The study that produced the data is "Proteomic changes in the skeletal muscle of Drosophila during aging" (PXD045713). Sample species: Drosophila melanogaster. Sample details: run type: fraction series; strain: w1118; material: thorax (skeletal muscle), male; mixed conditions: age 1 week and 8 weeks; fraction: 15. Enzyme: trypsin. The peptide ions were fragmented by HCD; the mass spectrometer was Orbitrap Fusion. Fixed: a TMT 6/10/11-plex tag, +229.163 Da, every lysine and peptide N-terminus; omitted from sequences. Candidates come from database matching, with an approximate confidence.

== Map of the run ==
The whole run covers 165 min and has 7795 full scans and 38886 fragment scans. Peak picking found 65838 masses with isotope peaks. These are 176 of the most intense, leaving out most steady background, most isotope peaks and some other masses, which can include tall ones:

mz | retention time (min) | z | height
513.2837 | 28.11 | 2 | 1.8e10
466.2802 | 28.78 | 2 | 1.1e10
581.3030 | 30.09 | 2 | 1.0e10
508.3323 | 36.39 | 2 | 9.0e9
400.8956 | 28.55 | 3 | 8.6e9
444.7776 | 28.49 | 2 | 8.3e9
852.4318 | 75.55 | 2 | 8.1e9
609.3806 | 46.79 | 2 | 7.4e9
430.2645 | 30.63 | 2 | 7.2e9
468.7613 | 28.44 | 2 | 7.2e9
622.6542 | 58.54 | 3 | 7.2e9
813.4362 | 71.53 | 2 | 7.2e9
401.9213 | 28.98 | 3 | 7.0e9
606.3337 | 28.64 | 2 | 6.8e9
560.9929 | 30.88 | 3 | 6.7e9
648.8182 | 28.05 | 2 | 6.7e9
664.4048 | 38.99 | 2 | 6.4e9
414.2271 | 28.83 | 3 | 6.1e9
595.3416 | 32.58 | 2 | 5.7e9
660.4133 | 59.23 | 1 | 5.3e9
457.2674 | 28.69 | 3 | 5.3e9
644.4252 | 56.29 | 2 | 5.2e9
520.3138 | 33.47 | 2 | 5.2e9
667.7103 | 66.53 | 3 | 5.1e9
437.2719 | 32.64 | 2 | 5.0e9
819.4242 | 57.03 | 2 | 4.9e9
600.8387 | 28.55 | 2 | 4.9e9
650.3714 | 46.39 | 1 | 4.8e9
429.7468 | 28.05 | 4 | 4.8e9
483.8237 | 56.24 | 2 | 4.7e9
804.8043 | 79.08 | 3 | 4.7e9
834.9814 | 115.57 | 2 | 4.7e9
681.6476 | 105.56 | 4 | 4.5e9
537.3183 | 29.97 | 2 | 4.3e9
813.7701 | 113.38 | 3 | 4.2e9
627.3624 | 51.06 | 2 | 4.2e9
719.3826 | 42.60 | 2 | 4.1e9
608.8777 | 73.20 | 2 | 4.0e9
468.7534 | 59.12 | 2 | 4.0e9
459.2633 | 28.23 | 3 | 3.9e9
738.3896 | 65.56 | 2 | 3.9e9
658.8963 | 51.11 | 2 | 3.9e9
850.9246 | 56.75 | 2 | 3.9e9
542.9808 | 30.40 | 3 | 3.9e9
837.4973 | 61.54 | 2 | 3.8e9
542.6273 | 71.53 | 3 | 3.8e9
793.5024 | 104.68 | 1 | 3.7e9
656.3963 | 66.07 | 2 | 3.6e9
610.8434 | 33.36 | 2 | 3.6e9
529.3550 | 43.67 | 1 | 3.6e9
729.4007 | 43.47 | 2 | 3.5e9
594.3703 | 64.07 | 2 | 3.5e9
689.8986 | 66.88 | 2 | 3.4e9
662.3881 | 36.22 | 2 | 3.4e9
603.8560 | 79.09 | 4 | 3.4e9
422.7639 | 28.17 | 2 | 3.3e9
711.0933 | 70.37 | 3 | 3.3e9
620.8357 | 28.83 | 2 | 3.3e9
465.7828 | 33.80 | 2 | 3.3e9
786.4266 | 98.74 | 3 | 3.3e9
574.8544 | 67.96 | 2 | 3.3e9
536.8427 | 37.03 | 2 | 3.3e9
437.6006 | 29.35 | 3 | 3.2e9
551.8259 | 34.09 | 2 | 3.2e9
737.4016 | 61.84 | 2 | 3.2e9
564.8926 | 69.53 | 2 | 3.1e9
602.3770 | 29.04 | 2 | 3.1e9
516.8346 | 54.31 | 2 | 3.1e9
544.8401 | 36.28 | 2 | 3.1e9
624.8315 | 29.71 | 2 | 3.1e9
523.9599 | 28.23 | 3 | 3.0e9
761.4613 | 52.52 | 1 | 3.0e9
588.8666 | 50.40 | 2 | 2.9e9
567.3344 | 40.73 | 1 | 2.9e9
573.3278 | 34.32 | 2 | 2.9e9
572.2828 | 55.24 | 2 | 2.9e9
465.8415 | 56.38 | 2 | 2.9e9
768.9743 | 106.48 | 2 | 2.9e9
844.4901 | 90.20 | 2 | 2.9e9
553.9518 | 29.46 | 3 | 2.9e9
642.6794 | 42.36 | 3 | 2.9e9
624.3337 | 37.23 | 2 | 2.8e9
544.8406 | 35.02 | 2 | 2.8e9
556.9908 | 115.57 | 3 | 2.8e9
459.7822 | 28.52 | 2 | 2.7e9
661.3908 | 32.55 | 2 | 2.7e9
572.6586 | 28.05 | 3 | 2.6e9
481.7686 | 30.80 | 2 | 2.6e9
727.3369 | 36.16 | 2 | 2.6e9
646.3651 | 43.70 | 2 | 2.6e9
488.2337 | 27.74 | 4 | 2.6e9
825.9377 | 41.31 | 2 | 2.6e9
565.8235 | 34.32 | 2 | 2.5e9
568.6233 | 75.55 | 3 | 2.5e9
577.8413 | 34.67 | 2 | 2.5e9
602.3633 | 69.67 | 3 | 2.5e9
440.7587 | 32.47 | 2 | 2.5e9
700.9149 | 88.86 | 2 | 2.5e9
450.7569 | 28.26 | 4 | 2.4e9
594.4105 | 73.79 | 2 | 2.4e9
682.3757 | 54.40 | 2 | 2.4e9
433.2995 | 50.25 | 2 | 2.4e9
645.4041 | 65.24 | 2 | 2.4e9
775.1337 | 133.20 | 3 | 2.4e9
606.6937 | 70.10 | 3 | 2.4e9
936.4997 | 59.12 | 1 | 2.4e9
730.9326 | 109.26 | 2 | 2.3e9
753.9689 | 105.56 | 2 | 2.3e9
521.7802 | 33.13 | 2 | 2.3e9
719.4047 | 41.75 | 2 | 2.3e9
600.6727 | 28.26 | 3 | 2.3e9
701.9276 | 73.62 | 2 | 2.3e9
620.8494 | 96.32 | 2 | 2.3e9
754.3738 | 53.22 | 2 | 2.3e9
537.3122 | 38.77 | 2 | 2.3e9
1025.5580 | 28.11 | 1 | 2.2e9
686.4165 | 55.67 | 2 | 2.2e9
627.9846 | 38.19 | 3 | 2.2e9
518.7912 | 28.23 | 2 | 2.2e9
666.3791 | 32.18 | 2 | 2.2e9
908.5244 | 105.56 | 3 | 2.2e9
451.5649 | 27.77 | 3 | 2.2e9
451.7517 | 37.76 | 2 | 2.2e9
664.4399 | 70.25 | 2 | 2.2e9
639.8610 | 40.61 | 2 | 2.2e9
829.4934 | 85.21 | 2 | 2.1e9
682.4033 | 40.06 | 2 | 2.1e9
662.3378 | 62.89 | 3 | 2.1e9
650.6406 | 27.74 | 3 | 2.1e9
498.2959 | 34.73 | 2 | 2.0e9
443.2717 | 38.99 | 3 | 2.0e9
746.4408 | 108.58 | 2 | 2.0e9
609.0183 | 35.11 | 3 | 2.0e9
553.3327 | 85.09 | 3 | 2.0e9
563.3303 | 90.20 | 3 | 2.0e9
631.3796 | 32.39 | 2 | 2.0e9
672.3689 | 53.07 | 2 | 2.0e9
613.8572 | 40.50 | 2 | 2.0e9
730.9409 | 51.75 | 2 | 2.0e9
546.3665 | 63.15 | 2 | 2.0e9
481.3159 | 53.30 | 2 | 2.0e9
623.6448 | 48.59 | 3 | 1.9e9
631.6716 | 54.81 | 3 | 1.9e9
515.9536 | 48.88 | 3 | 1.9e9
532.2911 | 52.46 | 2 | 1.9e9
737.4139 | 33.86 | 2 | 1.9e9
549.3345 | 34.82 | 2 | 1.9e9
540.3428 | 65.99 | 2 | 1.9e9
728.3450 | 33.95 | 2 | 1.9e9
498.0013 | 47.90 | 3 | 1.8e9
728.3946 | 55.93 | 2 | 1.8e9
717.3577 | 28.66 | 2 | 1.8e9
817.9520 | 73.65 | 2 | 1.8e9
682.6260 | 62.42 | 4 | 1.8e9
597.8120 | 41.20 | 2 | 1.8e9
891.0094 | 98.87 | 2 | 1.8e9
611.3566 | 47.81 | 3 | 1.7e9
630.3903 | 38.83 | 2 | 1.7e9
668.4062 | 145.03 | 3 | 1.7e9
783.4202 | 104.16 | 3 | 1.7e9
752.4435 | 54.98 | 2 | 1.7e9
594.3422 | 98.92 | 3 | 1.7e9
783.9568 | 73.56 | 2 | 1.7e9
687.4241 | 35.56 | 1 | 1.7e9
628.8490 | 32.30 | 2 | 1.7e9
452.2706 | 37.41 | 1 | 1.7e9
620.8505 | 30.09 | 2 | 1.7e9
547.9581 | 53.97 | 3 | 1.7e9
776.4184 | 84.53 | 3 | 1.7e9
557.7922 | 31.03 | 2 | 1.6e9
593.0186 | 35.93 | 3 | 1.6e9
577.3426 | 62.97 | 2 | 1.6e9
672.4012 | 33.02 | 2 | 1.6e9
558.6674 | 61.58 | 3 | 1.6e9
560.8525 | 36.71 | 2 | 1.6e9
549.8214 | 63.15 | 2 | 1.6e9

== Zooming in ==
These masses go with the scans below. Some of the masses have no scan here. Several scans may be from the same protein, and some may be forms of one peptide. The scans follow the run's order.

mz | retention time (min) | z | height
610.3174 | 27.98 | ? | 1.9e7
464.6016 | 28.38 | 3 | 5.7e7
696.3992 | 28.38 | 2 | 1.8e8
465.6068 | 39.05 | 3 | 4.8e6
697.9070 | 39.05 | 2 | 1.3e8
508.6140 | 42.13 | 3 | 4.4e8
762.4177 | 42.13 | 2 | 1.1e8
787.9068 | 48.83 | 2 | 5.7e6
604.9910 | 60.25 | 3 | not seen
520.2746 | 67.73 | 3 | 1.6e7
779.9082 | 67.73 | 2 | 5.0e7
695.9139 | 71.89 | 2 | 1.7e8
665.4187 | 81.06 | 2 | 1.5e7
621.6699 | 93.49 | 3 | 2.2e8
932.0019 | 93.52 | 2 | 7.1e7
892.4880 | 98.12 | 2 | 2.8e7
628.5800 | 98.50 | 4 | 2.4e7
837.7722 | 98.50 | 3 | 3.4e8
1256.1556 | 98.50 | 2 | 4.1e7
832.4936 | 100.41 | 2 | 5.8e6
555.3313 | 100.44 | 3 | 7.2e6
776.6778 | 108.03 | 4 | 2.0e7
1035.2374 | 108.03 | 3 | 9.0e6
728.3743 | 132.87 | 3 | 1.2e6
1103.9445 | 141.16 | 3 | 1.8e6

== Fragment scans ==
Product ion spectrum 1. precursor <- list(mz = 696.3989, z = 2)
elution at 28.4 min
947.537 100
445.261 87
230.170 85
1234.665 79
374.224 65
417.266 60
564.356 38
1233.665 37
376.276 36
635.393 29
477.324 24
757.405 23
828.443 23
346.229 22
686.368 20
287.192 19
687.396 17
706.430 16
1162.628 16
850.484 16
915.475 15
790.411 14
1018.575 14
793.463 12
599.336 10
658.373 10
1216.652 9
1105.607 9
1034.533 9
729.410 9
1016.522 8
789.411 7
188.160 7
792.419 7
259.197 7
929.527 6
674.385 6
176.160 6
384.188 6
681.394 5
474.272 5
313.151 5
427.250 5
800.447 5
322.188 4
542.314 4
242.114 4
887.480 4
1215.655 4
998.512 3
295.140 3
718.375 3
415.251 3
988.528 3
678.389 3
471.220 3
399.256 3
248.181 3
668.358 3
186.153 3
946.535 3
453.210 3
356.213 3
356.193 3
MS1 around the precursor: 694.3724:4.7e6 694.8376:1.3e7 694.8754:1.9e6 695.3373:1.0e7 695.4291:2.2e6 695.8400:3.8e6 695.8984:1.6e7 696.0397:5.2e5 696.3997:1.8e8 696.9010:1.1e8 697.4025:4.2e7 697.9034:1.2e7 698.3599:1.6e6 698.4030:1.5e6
Explained peaks: 376.276 is y1, 477.324 is y2, 564.356 is y3, 635.393 is y4, 706.430 is y5, 793.463 is y6, 850.484 is y7, 947.537 is y8, 474.272 is y8++, 1018.575 is y9, 1105.607 is y10, 287.192 is b1, 374.224 is b2, 445.261 is b3, 542.314 is b4, 599.336 is b5, 686.368 is b6, 757.405 is b7, 828.443 is b8, 915.475 is b9, 1016.522 is b10, 929.527 is y8-H2O, 356.213 is b2-H2O, 427.250 is b3-H2O, 668.358 is b6-H2O, 998.512 is b10-H2O, 259.197 is a1, 346.229 is a2, 417.266 is a3, 658.373 is a6, 729.410 is a7, 800.447 is a8, 887.480 is a9, 988.528 is a10, 687.396 is p-H2O++, 242.114 is int PGS, 313.151 is int SAPG, 384.188 is int PGSAA, 471.220 is int PGSAAS, 230.170 is intact tag
First choice: GSAPGSAASTK 99%
From: 205 kDa microtubule-associated protein (Map205, P23226)

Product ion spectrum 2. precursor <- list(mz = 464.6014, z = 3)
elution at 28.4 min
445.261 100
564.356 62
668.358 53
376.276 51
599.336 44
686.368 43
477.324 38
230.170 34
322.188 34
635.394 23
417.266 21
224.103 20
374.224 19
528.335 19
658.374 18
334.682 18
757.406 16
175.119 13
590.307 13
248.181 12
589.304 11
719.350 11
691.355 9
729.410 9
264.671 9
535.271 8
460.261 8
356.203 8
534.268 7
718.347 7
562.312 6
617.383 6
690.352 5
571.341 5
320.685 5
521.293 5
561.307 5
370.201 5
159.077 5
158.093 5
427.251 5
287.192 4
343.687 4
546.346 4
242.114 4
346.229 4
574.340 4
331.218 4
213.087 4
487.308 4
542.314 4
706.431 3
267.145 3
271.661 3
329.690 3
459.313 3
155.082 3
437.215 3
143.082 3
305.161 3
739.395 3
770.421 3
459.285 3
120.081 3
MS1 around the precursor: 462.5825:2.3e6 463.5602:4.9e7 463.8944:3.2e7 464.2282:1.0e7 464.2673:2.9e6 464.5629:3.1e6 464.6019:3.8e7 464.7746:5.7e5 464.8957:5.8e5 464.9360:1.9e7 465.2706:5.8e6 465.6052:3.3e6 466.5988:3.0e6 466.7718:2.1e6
The same neutral mass as scan 1, in a different charge state and at about the same time. Shared peaks include scan 1's b5, b6, b7, y1, y2, y3, y4 and y5.
Explained peaks: 376.276 is y1, 477.324 is y2, 564.356 is y3, 635.394 is y4, 706.431 is y5, 287.192 is b1, 374.224 is b2, 445.261 is b3, 542.314 is b4, 599.336 is b5, 686.368 is b6, 757.406 is b7, 459.313 is y2-H2O, 546.346 is y3-H2O, 617.383 is y4-H2O, 427.251 is b3-H2O, 668.358 is b6-H2O, 739.395 is b7-H2O, 346.229 is a2, 417.266 is a3, 571.341 is a5, 658.374 is a6, 729.410 is a7, 143.082 is int AA, 155.082 is int PG, 159.077 is int SA, 224.103 is int PGS-H2O, 242.114 is int PGS, 230.170 is intact tag
First choice: GSAPGSAASTK 99%
From: 205 kDa microtubule-associated protein (Map205, P23226)

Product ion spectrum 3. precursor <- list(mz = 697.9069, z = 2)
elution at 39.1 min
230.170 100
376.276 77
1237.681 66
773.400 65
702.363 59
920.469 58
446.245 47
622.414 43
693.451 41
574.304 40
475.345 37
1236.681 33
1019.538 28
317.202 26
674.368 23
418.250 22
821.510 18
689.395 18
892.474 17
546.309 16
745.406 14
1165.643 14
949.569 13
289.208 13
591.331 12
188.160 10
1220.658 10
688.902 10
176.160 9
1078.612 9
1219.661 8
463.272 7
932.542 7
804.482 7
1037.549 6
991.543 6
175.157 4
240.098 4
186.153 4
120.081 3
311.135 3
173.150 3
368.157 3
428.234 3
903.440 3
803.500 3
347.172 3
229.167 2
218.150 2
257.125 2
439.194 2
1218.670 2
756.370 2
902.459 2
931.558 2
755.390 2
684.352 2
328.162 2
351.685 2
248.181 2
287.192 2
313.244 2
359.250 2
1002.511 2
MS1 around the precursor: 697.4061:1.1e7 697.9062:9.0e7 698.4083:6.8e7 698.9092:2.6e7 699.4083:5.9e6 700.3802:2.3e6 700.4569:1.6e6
Explained peaks: 376.276 is y1, 475.345 is y2, 622.414 is y3, 693.451 is y4, 821.510 is y5, 949.569 is y6, 1078.612 is y7, 317.202 is b1, 446.245 is b2, 574.304 is b3, 702.363 is b4, 773.400 is b5, 920.469 is b6, 1019.538 is b7, 359.250 is y1-NH3, 804.482 is y5-NH3, 932.542 is y6-NH3, 428.234 is b2-H2O, 684.352 is b4-H2O, 755.390 is b5-H2O, 756.370 is b5-NH3, 902.459 is b6-H2O, 903.440 is b6-NH3, 1002.511 is b7-NH3, 289.208 is a1, 418.250 is a2, 546.309 is a3, 674.368 is a4, 745.406 is a5, 892.474 is a6, 991.543 is a7, 688.902 is p-H2O++, 689.395 is p-NH3++, 257.125 is int QQ, 328.162 is int QQA, 347.172 is int QAF, 120.081 is immonium F, 230.170 is intact tag
First choice: SEQQAFVK 99%
From: 205 kDa microtubule-associated protein (Map205, P23226)

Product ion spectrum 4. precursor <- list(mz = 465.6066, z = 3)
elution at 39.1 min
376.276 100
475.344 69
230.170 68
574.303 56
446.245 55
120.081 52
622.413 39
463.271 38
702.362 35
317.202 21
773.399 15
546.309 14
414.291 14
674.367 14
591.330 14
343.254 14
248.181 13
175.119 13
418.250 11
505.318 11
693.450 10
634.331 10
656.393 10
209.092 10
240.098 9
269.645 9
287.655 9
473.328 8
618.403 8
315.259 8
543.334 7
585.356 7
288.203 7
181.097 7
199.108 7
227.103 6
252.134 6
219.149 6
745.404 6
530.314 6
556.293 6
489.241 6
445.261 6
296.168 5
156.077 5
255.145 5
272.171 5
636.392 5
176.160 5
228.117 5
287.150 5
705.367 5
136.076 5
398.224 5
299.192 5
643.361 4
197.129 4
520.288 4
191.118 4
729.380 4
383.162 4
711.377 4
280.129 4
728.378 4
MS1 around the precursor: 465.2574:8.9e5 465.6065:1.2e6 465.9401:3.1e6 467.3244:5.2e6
Same neutral mass as scan 3, at another charge and at about the same time. Shared peaks include scan 3's b2, b3, b4, b5, y1, y2, y3 and y4.
Explained peaks: 376.276 is y1, 475.344 is y2, 622.413 is y3, 693.450 is y4, 317.202 is b1, 446.245 is b2, 574.303 is b3, 702.362 is b4, 773.399 is b5, 556.293 is b3-H2O, 418.250 is a2, 546.309 is a3, 674.367 is a4, 745.404 is a5, 120.081 is immonium F, 230.170 is intact tag
First choice: SEQQAFVK 99%
From: 205 kDa microtubule-associated protein (Map205, P23226)

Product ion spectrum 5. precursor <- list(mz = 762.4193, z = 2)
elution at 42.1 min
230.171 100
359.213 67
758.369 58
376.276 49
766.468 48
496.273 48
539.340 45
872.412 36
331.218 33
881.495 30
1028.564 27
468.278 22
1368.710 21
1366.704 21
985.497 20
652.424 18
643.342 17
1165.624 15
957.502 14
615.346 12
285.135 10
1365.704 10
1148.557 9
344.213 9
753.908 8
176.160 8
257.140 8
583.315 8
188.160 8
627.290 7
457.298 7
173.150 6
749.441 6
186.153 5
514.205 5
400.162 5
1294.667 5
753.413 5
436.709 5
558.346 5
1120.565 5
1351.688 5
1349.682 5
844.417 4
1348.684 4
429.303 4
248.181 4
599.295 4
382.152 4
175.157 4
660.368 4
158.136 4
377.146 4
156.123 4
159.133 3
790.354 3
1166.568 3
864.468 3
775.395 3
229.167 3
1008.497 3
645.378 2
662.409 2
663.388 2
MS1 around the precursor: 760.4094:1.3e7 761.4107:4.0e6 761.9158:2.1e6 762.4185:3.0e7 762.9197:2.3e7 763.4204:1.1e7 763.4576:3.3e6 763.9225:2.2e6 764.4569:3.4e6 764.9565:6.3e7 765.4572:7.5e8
Explained peaks: 376.276 is y1, 539.340 is y2, 652.424 is y3, 766.468 is y4, 881.495 is y5, 1028.564 is y6, 1165.624 is y7, 583.315 is y7++, 359.213 is b1, 496.273 is b2, 643.342 is b3, 758.369 is b4, 872.412 is b5, 436.709 is b5++, 985.497 is b6, 1148.557 is b7, 749.441 is y4-NH3, 864.468 is y5-NH3, 331.218 is a1, 468.278 is a2, 615.346 is a3, 844.417 is a5, 957.502 is a6, 1120.565 is a7, 753.413 is p-H2O++, 753.908 is p-NH3++, 257.140 is int HF-CO, 285.135 is int HF, 377.146 is int FDN, 400.162 is int HFD, 514.205 is int HFDN, 230.171 is intact tag
First choice: EHFDNLYK 99%
From: Prolyl endopeptidase (Dmel\CG5355, Q9VKW5)

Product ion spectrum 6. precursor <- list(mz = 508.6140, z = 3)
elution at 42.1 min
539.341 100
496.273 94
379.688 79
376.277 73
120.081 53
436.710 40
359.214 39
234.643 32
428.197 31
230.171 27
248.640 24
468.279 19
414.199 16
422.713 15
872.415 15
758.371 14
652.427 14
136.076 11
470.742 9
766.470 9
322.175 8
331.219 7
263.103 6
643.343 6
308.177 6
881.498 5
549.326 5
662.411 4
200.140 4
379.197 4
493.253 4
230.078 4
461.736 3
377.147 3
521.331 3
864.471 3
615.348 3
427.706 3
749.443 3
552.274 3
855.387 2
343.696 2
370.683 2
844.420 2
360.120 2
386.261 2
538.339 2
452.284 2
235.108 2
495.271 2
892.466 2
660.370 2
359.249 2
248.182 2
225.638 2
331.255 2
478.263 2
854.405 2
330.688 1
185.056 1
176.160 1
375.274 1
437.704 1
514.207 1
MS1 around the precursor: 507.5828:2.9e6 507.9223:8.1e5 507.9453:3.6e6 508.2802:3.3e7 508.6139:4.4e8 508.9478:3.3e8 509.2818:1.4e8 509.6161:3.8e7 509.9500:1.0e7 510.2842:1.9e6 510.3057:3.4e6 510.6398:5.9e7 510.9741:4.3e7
Same neutral mass as scan 5, in a different charge state and at about the same time. Recurring here: scan 5's b4, b5, b5++, y1, y2, y3, y4 and y5.
Explained peaks: 376.277 is y1, 539.341 is y2, 652.427 is y3, 766.470 is y4, 881.498 is y5, 359.214 is b1, 496.273 is b2, 248.640 is b2++, 643.343 is b3, 322.175 is b3++, 758.371 is b4, 379.688 is b4++, 872.415 is b5, 436.710 is b5++, 493.253 is b6++, 359.249 is y1-NH3, 521.331 is y2-H2O, 749.443 is y4-NH3, 864.471 is y5-NH3, 478.263 is b2-H2O, 370.683 is b4-H2O++, 854.405 is b5-H2O, 855.387 is b5-NH3, 427.706 is b5-H2O++, 428.197 is b5-NH3++, 331.219 is a1, 468.279 is a2, 615.348 is a3, 844.420 is a5, 230.078 is int DN, 235.108 is int FD-CO, 263.103 is int FD, 377.147 is int FDN, 514.207 is int HFDN, 120.081 is immonium F, 136.076 is immonium Y, 230.171 is intact tag
First choice: EHFDNLYK 99%
From: Prolyl endopeptidase (Dmel\CG5355, Q9VKW5)

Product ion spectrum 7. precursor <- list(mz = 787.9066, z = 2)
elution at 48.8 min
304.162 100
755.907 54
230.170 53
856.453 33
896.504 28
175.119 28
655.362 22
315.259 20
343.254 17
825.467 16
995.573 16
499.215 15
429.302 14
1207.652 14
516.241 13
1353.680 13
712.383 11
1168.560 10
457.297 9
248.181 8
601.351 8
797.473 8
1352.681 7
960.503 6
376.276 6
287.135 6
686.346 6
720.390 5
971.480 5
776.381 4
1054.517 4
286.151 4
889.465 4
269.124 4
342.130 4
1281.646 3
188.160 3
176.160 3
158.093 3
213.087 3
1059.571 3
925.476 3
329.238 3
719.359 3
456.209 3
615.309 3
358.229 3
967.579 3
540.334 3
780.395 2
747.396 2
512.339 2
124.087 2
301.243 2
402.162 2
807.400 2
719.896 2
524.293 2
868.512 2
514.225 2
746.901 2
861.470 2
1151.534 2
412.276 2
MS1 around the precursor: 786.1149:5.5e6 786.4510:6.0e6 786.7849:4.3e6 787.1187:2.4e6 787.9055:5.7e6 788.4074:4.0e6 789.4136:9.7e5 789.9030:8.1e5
Explained peaks: 175.119 is y1, 304.162 is y2, 516.241 is y4, 615.309 is y5, 686.346 is y6, 856.453 is y8, 971.480 is y9, 343.254 is b1, 457.297 is b2, 719.359 is b4, 776.381 is b5, 889.465 is b6, 960.503 is b7, 1059.571 is b8, 158.093 is y1-NH3, 286.151 is y2-H2O, 287.135 is y2-NH3, 402.162 is y3-NH3, 499.215 is y4-NH3, 1054.517 is y10-CH4SO, 1168.560 is y11-CH4SO, 540.334 is b3-CH4SO, 655.362 is b4-CH4SO, 712.383 is b5-CH4SO, 825.467 is b6-CH4SO, 896.504 is b7-CH4SO, 995.573 is b8-CH4SO, 1207.652 is b10-CH4SO, 315.259 is a1, 429.302 is a2, 861.470 is a6, 755.907 is p-CH4SO++, 213.087 is int PD, 342.130 is int PDE, 230.170 is intact tag
First choice: INM(ox)DGIAVPDER 99%
From: 205 kDa microtubule-associated protein (Map205, P23226)

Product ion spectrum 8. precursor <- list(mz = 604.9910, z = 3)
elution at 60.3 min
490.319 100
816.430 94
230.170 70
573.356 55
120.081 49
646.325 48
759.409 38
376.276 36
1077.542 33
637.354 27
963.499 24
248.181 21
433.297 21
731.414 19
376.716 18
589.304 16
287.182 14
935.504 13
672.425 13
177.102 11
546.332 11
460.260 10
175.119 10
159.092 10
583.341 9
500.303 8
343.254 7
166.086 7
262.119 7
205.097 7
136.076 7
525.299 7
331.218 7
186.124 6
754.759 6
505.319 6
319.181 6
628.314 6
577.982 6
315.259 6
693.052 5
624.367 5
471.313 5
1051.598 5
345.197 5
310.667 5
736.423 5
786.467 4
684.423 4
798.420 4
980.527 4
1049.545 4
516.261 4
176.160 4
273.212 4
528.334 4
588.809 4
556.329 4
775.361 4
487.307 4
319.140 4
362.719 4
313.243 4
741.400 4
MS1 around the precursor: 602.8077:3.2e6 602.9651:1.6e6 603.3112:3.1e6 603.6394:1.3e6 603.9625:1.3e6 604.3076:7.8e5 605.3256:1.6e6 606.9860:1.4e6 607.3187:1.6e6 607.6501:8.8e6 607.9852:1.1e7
Explained peaks: 376.276 is y1, 433.297 is y2, 490.319 is y3, 637.354 is y4, 319.181 is y4++, 736.423 is y5, 331.218 is b1, 460.260 is b2, 589.304 is b3, 646.325 is b4, 759.409 is b5, 816.430 is b6, 963.499 is b7, 1077.542 is b8, 573.356 is y4-CH4SO, 287.182 is y4-CH4SO++, 310.667 is y4-NH3++, 672.425 is y5-CH4SO, 786.467 is y6-CH4SO, 628.314 is b4-H2O, 741.400 is b5-H2O, 798.420 is b6-H2O, 731.414 is a5, 935.504 is a7, 1049.545 is a8, 177.102 is int GF-CO, 205.097 is int GF, 262.119 is int FN, 319.140 is int GFN, 120.081 is immonium F, 230.170 is intact tag
First choice: TEEGLGFNVM(ox)GGK 99%
From: Protein lin-7 homolog (veli, Q9VBY7)

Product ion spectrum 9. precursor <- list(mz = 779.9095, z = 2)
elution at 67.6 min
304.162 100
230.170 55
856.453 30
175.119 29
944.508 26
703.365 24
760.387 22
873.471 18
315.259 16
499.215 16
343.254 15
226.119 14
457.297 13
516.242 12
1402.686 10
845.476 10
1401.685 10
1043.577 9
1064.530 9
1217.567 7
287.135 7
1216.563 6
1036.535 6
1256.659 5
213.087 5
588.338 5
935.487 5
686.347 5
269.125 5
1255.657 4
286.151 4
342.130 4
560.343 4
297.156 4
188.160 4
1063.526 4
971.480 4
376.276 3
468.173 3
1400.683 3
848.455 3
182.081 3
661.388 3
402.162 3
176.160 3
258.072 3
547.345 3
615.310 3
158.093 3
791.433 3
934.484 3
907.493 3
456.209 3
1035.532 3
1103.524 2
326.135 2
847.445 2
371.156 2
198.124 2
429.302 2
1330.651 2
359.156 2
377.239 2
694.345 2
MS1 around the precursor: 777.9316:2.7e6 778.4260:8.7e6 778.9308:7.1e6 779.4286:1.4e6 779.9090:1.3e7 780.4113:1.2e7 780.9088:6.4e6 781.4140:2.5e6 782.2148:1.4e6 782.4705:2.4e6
Against scan 7, the neutral mass is about 15.99 Da lighter. The peaks in common include that scan's b2, y1, y2, y4, y5, y6, y8 and y9. Moved by the same mass: that scan's b4 to 703.365, b5 to 760.387, b6 to 873.471, b7 to 944.508, b8 to 1043.577.
Explained peaks: 175.119 is y1, 304.162 is y2, 516.242 is y4, 615.310 is y5, 686.347 is y6, 856.453 is y8, 971.480 is y9, 1216.563 is y11, 343.254 is b1, 457.297 is b2, 588.338 is b3, 703.365 is b4, 760.387 is b5, 873.471 is b6, 944.508 is b7, 1043.577 is b8, 1255.657 is b10, 158.093 is y1-NH3, 286.151 is y2-H2O, 287.135 is y2-NH3, 402.162 is y3-NH3, 499.215 is y4-NH3, 315.259 is a1, 429.302 is a2, 560.343 is a3, 845.476 is a6, 213.087 is int PD, 342.130 is int PDE, 230.170 is intact tag, 1217.567 is y11 isotope, 1256.659 is b10 isotope
First choice: INMDGIAVPDER 99%
From: 205 kDa microtubule-associated protein (Map205, P23226)

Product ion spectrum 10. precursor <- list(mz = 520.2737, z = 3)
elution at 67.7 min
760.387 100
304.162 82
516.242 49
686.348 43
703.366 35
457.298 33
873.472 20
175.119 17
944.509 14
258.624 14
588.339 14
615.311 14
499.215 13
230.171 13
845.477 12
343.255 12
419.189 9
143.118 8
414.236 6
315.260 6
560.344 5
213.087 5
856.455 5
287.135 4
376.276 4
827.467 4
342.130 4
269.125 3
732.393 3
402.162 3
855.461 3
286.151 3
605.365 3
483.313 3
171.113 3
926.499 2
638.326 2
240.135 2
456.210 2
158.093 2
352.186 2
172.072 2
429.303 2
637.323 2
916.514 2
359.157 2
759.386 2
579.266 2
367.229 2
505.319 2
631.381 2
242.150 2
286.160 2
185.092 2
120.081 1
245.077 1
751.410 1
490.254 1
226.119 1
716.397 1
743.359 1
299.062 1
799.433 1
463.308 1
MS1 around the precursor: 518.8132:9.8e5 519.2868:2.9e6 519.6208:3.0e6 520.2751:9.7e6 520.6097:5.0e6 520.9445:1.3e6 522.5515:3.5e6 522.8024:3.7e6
Same neutral mass as scan 9, in a different charge state and at about the same time. The peaks in common include scan 9's b6, b7, y1, y2, y4, y5, y6 and y8.
Explained peaks: 175.119 is y1, 304.162 is y2, 419.189 is y3, 516.242 is y4, 258.624 is y4++, 615.311 is y5, 686.348 is y6, 799.433 is y7, 856.455 is y8, 343.255 is b1, 457.298 is b2, 588.339 is b3, 703.366 is b4, 760.387 is b5, 873.472 is b6, 944.509 is b7, 158.093 is y1-NH3, 286.151 is y2-H2O, 287.135 is y2-NH3, 402.162 is y3-NH3, 499.215 is y4-NH3, 743.359 is b5-NH3, 855.461 is b6-H2O, 926.499 is b7-H2O, 315.260 is a1, 429.303 is a2, 560.344 is a3, 732.393 is a5, 845.477 is a6, 916.514 is a7, 143.118 is int GI-CO, 171.113 is int GI, 185.092 is int PD-CO, 213.087 is int PD, 242.150 is int GIA, 245.077 is int DE, 342.130 is int PDE, 230.171 is intact tag
First choice: INMDGIAVPDER 99%
From: 205 kDa microtubule-associated protein (Map205, P23226)

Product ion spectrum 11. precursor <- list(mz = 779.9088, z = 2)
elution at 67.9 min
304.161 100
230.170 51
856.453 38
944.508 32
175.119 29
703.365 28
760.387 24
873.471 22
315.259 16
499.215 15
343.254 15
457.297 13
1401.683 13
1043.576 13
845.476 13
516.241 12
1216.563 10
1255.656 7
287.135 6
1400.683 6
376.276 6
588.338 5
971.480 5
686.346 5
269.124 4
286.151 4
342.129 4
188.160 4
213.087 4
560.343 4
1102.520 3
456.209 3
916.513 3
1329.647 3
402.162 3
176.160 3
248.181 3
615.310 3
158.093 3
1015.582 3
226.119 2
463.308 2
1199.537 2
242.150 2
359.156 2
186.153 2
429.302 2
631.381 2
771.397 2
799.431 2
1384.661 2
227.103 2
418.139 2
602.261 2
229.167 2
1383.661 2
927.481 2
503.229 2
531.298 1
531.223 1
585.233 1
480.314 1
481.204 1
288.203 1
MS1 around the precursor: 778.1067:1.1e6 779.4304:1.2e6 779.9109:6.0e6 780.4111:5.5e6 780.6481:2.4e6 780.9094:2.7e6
Same precursor as scan 9 and at about the same time. Recurring here: scan 9's y1, y2, y4, y5, y6, y8, y9 and y11.
Explained peaks: 175.119 is y1, 304.161 is y2, 516.241 is y4, 615.310 is y5, 686.346 is y6, 799.431 is y7, 856.453 is y8, 971.480 is y9, 1102.520 is y10, 1216.563 is y11, 343.254 is b1, 457.297 is b2, 588.338 is b3, 703.365 is b4, 760.387 is b5, 873.471 is b6, 944.508 is b7, 1043.576 is b8, 1255.656 is b10, 158.093 is y1-NH3, 286.151 is y2-H2O, 287.135 is y2-NH3, 402.162 is y3-NH3, 499.215 is y4-NH3, 1199.537 is y11-NH3, 927.481 is b7-NH3, 315.259 is a1, 429.302 is a2, 560.343 is a3, 845.476 is a6, 916.513 is a7, 1015.582 is a8, 771.397 is p-NH3++, 213.087 is int PD, 242.150 is int GIA, 342.129 is int PDE, 418.139 is int NMDG, 230.170 is intact tag
First choice: INMDGIAVPDER 99%
From: 205 kDa microtubule-associated protein (Map205, P23226)

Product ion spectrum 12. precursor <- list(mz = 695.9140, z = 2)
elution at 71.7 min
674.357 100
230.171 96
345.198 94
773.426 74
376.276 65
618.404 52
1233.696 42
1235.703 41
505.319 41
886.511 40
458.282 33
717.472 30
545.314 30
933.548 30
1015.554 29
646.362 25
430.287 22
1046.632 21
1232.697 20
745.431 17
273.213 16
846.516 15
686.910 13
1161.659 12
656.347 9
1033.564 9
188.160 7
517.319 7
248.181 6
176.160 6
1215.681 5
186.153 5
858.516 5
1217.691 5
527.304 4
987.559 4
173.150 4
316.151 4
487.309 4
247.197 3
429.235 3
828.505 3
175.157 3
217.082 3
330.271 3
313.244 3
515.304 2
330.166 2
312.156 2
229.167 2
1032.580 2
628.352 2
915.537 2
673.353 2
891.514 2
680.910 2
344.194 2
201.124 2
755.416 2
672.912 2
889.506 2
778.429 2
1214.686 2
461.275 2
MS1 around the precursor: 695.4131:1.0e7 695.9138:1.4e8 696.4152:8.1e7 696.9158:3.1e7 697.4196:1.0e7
Explained peaks: 376.276 is y1, 505.319 is y2, 618.404 is y3, 717.472 is y4, 846.516 is y5, 933.548 is y6, 1046.632 is y7, 345.198 is b1, 458.282 is b2, 545.314 is b3, 674.357 is b4, 773.426 is b5, 886.511 is b6, 1015.554 is b7, 487.309 is y2-H2O, 828.505 is y5-H2O, 915.537 is y6-H2O, 515.304 is y7-NH3++, 527.304 is b3-H2O, 656.347 is b4-H2O, 755.416 is b5-H2O, 430.287 is a2, 517.319 is a3, 646.362 is a4, 745.431 is a5, 858.516 is a6, 987.559 is a7, 686.910 is p-H2O++, 201.124 is int LS, 217.082 is int SE, 312.156 is int LSE-H2O, 316.151 is int SEV, 330.166 is int LSE, 429.235 is int LSEV, 230.171 is intact tag
First choice: DLSEVLEK 99%
From: Prolyl endopeptidase (Dmel\CG5355, Q9VKW5)

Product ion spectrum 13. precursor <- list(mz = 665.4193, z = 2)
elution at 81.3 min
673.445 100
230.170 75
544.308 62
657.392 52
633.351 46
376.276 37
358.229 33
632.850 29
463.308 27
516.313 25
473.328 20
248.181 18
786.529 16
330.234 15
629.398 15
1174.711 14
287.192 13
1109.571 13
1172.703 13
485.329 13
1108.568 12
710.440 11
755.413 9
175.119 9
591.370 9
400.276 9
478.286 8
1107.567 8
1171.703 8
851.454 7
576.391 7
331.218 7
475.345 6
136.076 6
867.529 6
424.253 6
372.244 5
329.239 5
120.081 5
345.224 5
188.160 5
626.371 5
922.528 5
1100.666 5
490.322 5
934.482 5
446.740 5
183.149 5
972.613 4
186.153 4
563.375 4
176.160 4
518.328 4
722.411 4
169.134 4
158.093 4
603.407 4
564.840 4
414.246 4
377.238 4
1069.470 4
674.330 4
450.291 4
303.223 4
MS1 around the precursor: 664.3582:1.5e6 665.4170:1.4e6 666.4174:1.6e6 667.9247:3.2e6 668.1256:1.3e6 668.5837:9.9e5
Explained peaks: 376.276 is y1, 463.308 is y2, 576.391 is y3, 673.445 is y4, 786.529 is y5, 972.613 is y6, 287.192 is b1, 358.229 is b2, 544.308 is b3, 657.392 is b4, 867.529 is b6, 330.234 is a2, 516.313 is a3, 629.398 is a4, 230.170 is intact tag
First choice: GAWLPISK 99%
From: Carboxylic ester hydrolase (alpha-Est8, Q8MRB9)

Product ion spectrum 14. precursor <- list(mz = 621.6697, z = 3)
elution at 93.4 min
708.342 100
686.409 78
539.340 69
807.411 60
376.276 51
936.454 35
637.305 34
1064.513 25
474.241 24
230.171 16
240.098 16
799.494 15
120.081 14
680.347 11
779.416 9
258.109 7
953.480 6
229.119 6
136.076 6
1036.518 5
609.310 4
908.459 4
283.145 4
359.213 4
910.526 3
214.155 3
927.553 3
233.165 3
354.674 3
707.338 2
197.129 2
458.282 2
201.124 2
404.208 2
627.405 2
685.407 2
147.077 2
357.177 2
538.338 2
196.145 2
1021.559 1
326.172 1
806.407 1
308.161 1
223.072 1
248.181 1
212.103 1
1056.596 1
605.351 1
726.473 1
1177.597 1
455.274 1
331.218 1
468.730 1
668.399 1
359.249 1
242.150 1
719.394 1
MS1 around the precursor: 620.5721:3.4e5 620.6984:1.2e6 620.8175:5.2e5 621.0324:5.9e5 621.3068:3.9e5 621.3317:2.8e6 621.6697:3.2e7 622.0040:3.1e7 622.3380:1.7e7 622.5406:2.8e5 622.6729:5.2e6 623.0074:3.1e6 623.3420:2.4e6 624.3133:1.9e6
Explained peaks: 376.276 is y1, 539.340 is y2, 686.409 is y3, 799.494 is y4, 927.553 is y5, 1056.596 is y6, 359.213 is b1, 474.241 is b2, 637.305 is b3, 708.342 is b4, 807.411 is b5, 936.454 is b6, 1064.513 is b7, 1177.597 is b8, 359.249 is y1-NH3, 668.399 is y3-H2O, 910.526 is y5-NH3, 331.218 is a1, 609.310 is a3, 680.347 is a4, 779.416 is a5, 908.459 is a6, 1036.518 is a7, 201.124 is int VE-CO, 214.155 is int QI-CO, 229.119 is int VE, 240.098 is int EQ-H2O, 242.150 is int QI, 258.109 is int EQ, 357.177 is int VEQ, 120.081 is immonium F, 136.076 is immonium Y, 230.171 is intact tag
First choice: EDYAVEQIFYK 99%
From: Prolyl endopeptidase (Dmel\CG5355, Q9VKW5)

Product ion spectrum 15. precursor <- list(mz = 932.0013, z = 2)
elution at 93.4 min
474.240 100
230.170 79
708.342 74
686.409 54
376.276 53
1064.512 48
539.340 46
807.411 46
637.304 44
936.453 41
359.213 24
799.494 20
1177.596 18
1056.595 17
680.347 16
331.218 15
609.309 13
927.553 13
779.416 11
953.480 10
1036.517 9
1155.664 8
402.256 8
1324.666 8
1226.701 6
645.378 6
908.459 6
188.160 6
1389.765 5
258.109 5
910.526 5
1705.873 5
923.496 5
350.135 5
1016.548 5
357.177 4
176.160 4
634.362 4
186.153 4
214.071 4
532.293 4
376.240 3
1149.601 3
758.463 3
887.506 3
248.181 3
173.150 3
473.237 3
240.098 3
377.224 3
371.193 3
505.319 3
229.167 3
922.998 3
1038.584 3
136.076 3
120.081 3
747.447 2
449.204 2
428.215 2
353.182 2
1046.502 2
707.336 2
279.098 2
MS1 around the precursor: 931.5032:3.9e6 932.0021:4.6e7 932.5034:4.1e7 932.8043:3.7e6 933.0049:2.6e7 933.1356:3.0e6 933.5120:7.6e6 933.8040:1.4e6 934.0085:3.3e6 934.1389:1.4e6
The same neutral mass as scan 14, in a different charge state and at about the same time. Shared peaks include scan 14's b7, b8, y1, y2, y3, y4, y5 and y6.
Explained peaks: 376.276 is y1, 539.340 is y2, 686.409 is y3, 799.494 is y4, 927.553 is y5, 1056.595 is y6, 1155.664 is y7, 1226.701 is y8, 1389.765 is y9, 359.213 is b1, 474.240 is b2, 637.304 is b3, 708.342 is b4, 807.411 is b5, 936.453 is b6, 1064.512 is b7, 1177.596 is b8, 1324.666 is b9, 910.526 is y5-NH3, 1038.584 is y6-H2O, 1046.502 is b7-H2O, 331.218 is a1, 609.309 is a3, 680.347 is a4, 779.416 is a5, 908.459 is a6, 1036.517 is a7, 1149.601 is a8, 922.998 is p-H2O++, 923.496 is p-NH3++, 240.098 is int EQ-H2O, 258.109 is int EQ, 279.098 is int DY, 350.135 is int DYA, 353.182 is int EQI-H2O, 357.177 is int VEQ, 371.193 is int EQI, 428.215 is int AVEQ, 449.204 is int DYAV, 120.081 is immonium F, 136.076 is immonium Y, 230.170 is intact tag
First choice: EDYAVEQIFYK 99%
From: Prolyl endopeptidase (Dmel\CG5355, Q9VKW5)

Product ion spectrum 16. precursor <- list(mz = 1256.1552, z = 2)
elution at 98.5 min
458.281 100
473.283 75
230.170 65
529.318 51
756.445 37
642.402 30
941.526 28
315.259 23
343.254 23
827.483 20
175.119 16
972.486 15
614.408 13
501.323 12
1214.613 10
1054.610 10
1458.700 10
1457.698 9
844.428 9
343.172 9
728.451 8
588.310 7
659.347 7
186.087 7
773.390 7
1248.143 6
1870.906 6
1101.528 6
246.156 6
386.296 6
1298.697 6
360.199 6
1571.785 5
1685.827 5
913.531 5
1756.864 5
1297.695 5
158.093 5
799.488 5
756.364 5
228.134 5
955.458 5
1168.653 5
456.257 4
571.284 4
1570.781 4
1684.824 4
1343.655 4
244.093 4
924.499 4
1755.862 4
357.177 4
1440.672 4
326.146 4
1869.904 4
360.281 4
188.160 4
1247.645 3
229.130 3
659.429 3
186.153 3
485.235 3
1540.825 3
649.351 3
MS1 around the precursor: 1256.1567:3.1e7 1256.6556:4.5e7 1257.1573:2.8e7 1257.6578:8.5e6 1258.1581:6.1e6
Explained peaks: 175.119 is y1, 246.156 is y2, 360.199 is y3, 473.283 is y4, 588.310 is y5, 659.347 is y6, 773.390 is y7, 844.428 is y8, 972.486 is y9, 1101.528 is y10, 1214.613 is y11, 1343.655 is y12, 1457.698 is y13, 1570.781 is y14, 1684.824 is y15, 1755.862 is y16, 1869.904 is y17, 343.254 is b1, 458.281 is b2, 529.318 is b3, 642.402 is b4, 756.445 is b5, 827.483 is b6, 941.526 is b7, 1054.610 is b8, 1168.653 is b9, 1297.695 is b10, 158.093 is y1-NH3, 229.130 is y2-NH3, 343.172 is y3-NH3, 456.257 is y4-NH3, 571.284 is y5-NH3, 756.364 is y7-NH3, 955.458 is y9-NH3, 1440.672 is y13-NH3, 924.499 is b7-NH3, 315.259 is a1, 501.323 is a3, 614.408 is a4, 728.451 is a5, 799.488 is a6, 913.531 is a7, 1247.645 is p-NH3++, 186.087 is int NA, 228.134 is int LN, 244.093 is int NE, 357.177 is int INE, 230.170 is intact tag, 1248.143 is p-NH3++ isotope, 1298.697 is b10 isotope, 1458.700 is y13 isotope, 1571.785 is y14 isotope, 1685.827 is y15 isotope, 1756.864 is y16 isotope, 1870.906 is y17 isotope
First choice: IDALNANINELEQANADLNAR 99%
From: Lamin Dm0 (Lam, P08928)

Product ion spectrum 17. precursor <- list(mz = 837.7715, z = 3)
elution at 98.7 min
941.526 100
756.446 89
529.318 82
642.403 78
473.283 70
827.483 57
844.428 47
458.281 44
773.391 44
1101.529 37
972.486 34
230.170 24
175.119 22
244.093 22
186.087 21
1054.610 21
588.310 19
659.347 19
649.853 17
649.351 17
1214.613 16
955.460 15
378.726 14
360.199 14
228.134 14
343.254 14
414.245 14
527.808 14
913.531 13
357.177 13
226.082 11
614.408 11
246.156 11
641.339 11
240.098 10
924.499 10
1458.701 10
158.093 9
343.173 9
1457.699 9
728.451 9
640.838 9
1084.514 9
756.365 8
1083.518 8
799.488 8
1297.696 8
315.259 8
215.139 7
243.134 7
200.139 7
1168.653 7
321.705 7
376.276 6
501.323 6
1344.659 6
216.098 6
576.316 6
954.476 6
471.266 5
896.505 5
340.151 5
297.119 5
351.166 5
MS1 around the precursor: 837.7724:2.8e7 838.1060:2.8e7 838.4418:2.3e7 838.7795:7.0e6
The same neutral mass as scan 16, in a different charge state and at about the same time. Recurring here: that scan's y5, y6, y7, y8, y9, y10, y11 and y13.
Explained peaks: 175.119 is y1, 246.156 is y2, 360.199 is y3, 473.283 is y4, 588.310 is y5, 659.347 is y6, 773.391 is y7, 844.428 is y8, 972.486 is y9, 1101.529 is y10, 1214.613 is y11, 1457.699 is y13, 343.254 is b1, 458.281 is b2, 529.318 is b3, 642.403 is b4, 756.446 is b5, 827.483 is b6, 941.526 is b7, 1054.610 is b8, 1168.653 is b9, 1297.696 is b10, 158.093 is y1-NH3, 343.173 is y3-NH3, 641.339 is y6-H2O, 756.365 is y7-NH3, 954.476 is y9-H2O, 955.460 is y9-NH3, 1083.518 is y10-H2O, 924.499 is b7-NH3, 315.259 is a1, 501.323 is a3, 614.408 is a4, 728.451 is a5, 799.488 is a6, 913.531 is a7, 186.087 is int NA, 200.139 is int LN-CO, 215.139 is int EL-CO, 216.098 is int NE-CO, 226.082 is int NE-H2O, 228.134 is int LN, 243.134 is int EL, 244.093 is int NE, 357.177 is int INE, 230.170 is intact tag, 1084.514 is y10-H2O isotope, 1458.701 is y13 isotope
First choice: IDALNANINELEQANADLNAR 99%
From: Lamin Dm0 (Lam, P08928)

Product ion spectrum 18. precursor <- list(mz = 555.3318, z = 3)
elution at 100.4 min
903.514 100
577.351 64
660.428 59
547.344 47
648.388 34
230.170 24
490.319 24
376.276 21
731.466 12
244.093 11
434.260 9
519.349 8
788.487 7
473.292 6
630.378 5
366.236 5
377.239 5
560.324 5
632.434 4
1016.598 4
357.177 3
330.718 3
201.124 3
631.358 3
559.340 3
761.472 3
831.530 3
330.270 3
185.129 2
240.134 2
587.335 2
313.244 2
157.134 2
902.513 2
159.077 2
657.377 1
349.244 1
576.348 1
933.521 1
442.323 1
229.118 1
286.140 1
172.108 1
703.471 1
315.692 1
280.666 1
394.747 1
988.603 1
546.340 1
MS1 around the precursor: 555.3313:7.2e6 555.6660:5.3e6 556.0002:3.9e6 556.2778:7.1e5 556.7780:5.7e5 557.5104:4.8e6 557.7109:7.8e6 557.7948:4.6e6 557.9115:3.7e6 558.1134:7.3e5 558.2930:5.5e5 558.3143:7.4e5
Explained peaks: 376.276 is y1, 490.319 is y2, 577.351 is y3, 648.388 is y4, 761.472 is y5, 933.521 is y7, 377.239 is b1, 434.260 is b2, 547.344 is b3, 660.428 is b4, 731.466 is b5, 788.487 is b6, 903.514 is b7, 1016.598 is b8, 473.292 is y2-NH3, 559.340 is y3-H2O, 560.324 is y3-NH3, 280.666 is y3-NH3++, 630.378 is y4-H2O, 631.358 is y4-NH3, 315.692 is y4-H2O++, 349.244 is a1, 519.349 is a3, 632.434 is a4, 703.471 is a5, 988.603 is a8, 157.134 is int LA-CO, 159.077 is int AS, 185.129 is int LA, 201.124 is int DL-CO, 229.118 is int DL, 244.093 is int AGD, 286.140 is int GDL, 357.177 is int LAGD, 230.170 is intact tag
First choice: FGLLAGDLASNK 99%
From: Myosin heavy chain-like, isoform B (Mhcl, Q8INC3)

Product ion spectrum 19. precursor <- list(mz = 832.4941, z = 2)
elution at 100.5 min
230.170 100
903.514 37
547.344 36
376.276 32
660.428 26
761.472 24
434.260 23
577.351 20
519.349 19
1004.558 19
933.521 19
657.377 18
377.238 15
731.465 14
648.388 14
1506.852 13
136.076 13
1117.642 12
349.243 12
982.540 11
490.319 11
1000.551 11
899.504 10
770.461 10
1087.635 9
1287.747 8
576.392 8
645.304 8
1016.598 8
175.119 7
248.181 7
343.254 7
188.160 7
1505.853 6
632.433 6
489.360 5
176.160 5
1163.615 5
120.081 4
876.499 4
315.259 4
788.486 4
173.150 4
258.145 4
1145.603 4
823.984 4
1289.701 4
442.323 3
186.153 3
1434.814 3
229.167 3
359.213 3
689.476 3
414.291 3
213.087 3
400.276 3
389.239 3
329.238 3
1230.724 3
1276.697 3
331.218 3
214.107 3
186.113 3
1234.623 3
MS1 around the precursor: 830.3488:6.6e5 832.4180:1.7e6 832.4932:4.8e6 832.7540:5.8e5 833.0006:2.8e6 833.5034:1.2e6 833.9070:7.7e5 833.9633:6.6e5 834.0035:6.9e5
Same neutral mass as scan 18, in a different charge state and at about the same time. Recurring here: that scan's b7, b8, y1, y2, y3, y4, y5 and y7.
Explained peaks: 376.276 is y1, 490.319 is y2, 577.351 is y3, 648.388 is y4, 761.472 is y5, 876.499 is y6, 933.521 is y7, 1004.558 is y8, 1117.642 is y9, 1230.724 is y10, 1287.747 is y11, 377.238 is b1, 434.260 is b2, 547.344 is b3, 660.428 is b4, 731.465 is b5, 788.486 is b6, 903.514 is b7, 1016.598 is b8, 1087.635 is b9, 349.243 is a1, 519.349 is a3, 632.433 is a4, 823.984 is p-NH3++, 120.081 is immonium F, 230.170 is intact tag
First choice: FGLLAGDLASNK 99%
From: Myosin heavy chain-like, isoform B (Mhcl, Q8INC3)

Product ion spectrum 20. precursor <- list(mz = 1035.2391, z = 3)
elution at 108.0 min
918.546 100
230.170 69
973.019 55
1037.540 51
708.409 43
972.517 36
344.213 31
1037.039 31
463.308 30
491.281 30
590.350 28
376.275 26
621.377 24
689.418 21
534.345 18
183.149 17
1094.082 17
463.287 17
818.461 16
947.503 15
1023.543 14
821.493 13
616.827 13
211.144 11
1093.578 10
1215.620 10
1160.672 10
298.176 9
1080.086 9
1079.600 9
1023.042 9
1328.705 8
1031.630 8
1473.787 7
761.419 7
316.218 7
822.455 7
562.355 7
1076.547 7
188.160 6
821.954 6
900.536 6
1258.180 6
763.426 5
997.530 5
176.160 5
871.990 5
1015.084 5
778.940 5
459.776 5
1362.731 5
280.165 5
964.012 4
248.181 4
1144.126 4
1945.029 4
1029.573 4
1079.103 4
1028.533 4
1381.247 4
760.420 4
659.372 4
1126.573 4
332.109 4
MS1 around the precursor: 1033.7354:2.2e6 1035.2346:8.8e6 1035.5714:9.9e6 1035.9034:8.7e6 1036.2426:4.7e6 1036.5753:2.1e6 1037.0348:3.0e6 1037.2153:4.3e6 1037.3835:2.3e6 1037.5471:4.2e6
Explained peaks: 376.275 is y1, 463.308 is y2, 534.345 is y3, 621.377 is y4, 708.409 is y5, 821.493 is y6, 918.546 is y7, 459.776 is y7++, 1031.630 is y8, 1160.672 is y9, 1362.731 is y11, 1079.103 is y18++, 344.213 is b1, 491.281 is b2, 590.350 is b3, 689.418 is b4, 818.461 is b5, 947.503 is b6, 1076.547 is b7, 616.827 is b8++, 821.954 is b12++, 972.517 is b15++, 1037.039 is b16++, 1093.578 is b17++, 900.536 is y7-H2O, 822.455 is y14-H2O++, 1215.620 is b8-NH3, 1328.705 is b9-NH3, 964.012 is b15-NH3++, 1028.533 is b16-NH3++, 316.218 is a1, 463.287 is a2, 562.355 is a3, 183.149 is int LP-CO, 211.144 is int LP, 280.165 is int PIS-H2O, 298.176 is int PIS, 332.109 is int SDE, 230.170 is intact tag, 973.019 is b15++ isotope, 1037.540 is b16++ isotope, 1079.600 is y18++ isotope, 1094.082 is b17++ isotope
First choice: NFVVEEERLPISVSDEIPLSSASK 99%
From: 205 kDa microtubule-associated protein (Map205, P23226)

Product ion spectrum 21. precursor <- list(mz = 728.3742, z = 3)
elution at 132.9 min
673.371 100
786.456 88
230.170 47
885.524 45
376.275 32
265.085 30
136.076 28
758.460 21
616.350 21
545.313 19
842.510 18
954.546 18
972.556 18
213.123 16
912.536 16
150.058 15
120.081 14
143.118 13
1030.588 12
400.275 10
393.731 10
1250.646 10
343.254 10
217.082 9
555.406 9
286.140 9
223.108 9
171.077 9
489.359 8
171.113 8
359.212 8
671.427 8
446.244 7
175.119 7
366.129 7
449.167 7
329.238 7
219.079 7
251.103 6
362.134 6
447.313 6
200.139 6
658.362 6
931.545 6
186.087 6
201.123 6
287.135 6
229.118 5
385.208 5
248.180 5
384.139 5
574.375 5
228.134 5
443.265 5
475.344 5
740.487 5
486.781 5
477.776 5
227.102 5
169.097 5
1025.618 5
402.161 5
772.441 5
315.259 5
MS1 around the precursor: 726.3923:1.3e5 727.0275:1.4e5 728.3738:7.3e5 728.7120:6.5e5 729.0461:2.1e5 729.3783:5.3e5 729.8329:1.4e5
Explained peaks: 150.058 is y1, 265.085 is y2, 359.212 is b1, 446.244 is b2, 545.313 is b3, 616.350 is b4, 673.371 is b5, 786.456 is b6, 885.524 is b7, 972.556 is b8, 1250.646 is b10, 954.546 is b8-H2O, 758.460 is a6, 143.118 is int VA-CO, 171.113 is int VA, 186.087 is int AN, 200.139 is int NI-CO, 201.123 is int LD-CO, 217.082 is int DT, 223.108 is int SY-CO, 228.134 is int NI, 229.118 is int LD, 251.103 is int SY, 286.140 is int GLD, 287.135 is int TAN, 366.129 is int SYD, 385.208 is int VGLD, 402.161 is int DTAN, 136.076 is immonium Y, 230.170 is intact tag
First choice: ESVAGLVSYDTANIVGLDM 99%
From: Identity crisis (idc, Q9VDQ3)

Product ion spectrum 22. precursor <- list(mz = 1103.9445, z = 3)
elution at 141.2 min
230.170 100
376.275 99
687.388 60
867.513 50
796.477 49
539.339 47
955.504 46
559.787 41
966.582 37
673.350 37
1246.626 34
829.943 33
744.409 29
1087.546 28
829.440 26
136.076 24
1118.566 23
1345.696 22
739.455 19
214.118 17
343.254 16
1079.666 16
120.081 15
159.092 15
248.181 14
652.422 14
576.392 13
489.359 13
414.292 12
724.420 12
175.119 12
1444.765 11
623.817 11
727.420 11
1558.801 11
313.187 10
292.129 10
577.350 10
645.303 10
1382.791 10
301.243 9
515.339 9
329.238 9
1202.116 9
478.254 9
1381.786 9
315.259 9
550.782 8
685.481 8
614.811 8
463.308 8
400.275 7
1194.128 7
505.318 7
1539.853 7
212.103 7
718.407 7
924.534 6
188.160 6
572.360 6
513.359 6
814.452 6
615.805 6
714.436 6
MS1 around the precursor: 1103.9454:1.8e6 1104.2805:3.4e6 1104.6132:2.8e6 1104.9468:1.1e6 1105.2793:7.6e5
Explained peaks: 376.275 is y1, 539.339 is y2, 652.422 is y3, 739.455 is y4, 796.477 is y5, 867.513 is y6, 966.582 is y7, 1079.666 is y8, 1381.786 is y11, 1539.853 is y13, 343.254 is b1, 414.292 is b2, 515.339 is b3, 572.360 is b4, 687.388 is b5, 744.409 is b6, 955.504 is b8, 1118.566 is b9, 1246.626 is b10, 1345.696 is b11, 1444.765 is b12, 1558.801 is b13, 718.407 is y12-NH3++, 315.259 is a1, 212.103 is int PN, 214.118 is int VN, 292.129 is int YQ, 313.187 is int VVN, 136.076 is immonium Y, 230.170 is intact tag, 1382.791 is y11 isotope
First choice: LATGDGPNYQVVNVISASSQLVAGSLYK 99%
From: GEO08217p1 (Dmel\CG31313, Q8SZN1)

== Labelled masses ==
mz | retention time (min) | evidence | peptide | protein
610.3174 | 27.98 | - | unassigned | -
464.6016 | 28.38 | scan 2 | GSAPGSAASTK | Map205
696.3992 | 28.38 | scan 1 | GSAPGSAASTK | Map205
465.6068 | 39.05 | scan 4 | SEQQAFVK | Map205
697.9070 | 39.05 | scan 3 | SEQQAFVK | Map205
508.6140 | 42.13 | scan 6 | EHFDNLYK | Prolyl endopeptidase (Q9VKW5)
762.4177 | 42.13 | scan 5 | EHFDNLYK | Prolyl endopeptidase (Q9VKW5)
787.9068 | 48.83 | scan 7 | INM(ox)DGIAVPDER | Map205
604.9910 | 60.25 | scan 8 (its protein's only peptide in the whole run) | TEEGLGFNVM(ox)GGK | veli (rests on one peptide)
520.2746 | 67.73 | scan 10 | INMDGIAVPDER | Map205
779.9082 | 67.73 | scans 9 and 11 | INMDGIAVPDER | Map205
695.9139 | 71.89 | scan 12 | DLSEVLEK | Prolyl endopeptidase (Q9VKW5)
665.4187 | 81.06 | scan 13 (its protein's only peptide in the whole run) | GAWLPISK | alpha-Est8 (rests on one peptide)
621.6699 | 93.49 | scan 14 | EDYAVEQIFYK | Prolyl endopeptidase (Q9VKW5)
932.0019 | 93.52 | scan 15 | EDYAVEQIFYK | Prolyl endopeptidase (Q9VKW5)
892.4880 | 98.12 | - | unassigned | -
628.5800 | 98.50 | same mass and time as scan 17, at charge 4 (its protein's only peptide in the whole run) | IDALNANINELEQANADLNAR | Lam (rests on one peptide)
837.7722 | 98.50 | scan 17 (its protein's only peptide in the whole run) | IDALNANINELEQANADLNAR | Lam (rests on one peptide)
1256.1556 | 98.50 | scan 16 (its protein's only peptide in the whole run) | IDALNANINELEQANADLNAR | Lam (rests on one peptide)
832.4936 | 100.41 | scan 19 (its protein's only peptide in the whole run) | FGLLAGDLASNK | Mhcl (rests on one peptide)
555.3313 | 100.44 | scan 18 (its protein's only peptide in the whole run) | FGLLAGDLASNK | Mhcl (rests on one peptide)
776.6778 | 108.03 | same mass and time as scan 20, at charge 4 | NFVVEEERLPISVSDEIPLSSASK | Map205
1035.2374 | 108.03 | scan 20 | NFVVEEERLPISVSDEIPLSSASK | Map205
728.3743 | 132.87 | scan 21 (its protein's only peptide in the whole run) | ESVAGLVSYDTANIVGLDM | idc (rests on one peptide)
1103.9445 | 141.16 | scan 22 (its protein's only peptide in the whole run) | LATGDGPNYQVVNVISASSQLVAGSLYK | GEO08217p1 (Q8SZN1) (rests on one peptide)

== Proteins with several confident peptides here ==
- Scans 1, 2, 3, 4, 7, 9, 10, 11 and 20: 4 peptides of 205 kDa microtubule-associated protein (Map205, P23226). These scans cover residues 291-302, 661-668, 690-713 and 961-971 of its 1185 residues.
- Scans 5, 6, 12, 14 and 15: 3 peptides of Prolyl endopeptidase (Dmel\CG5355, Q9VKW5). These scans cover residues 209-216, 479-489 and 651-658 of its 756 residues.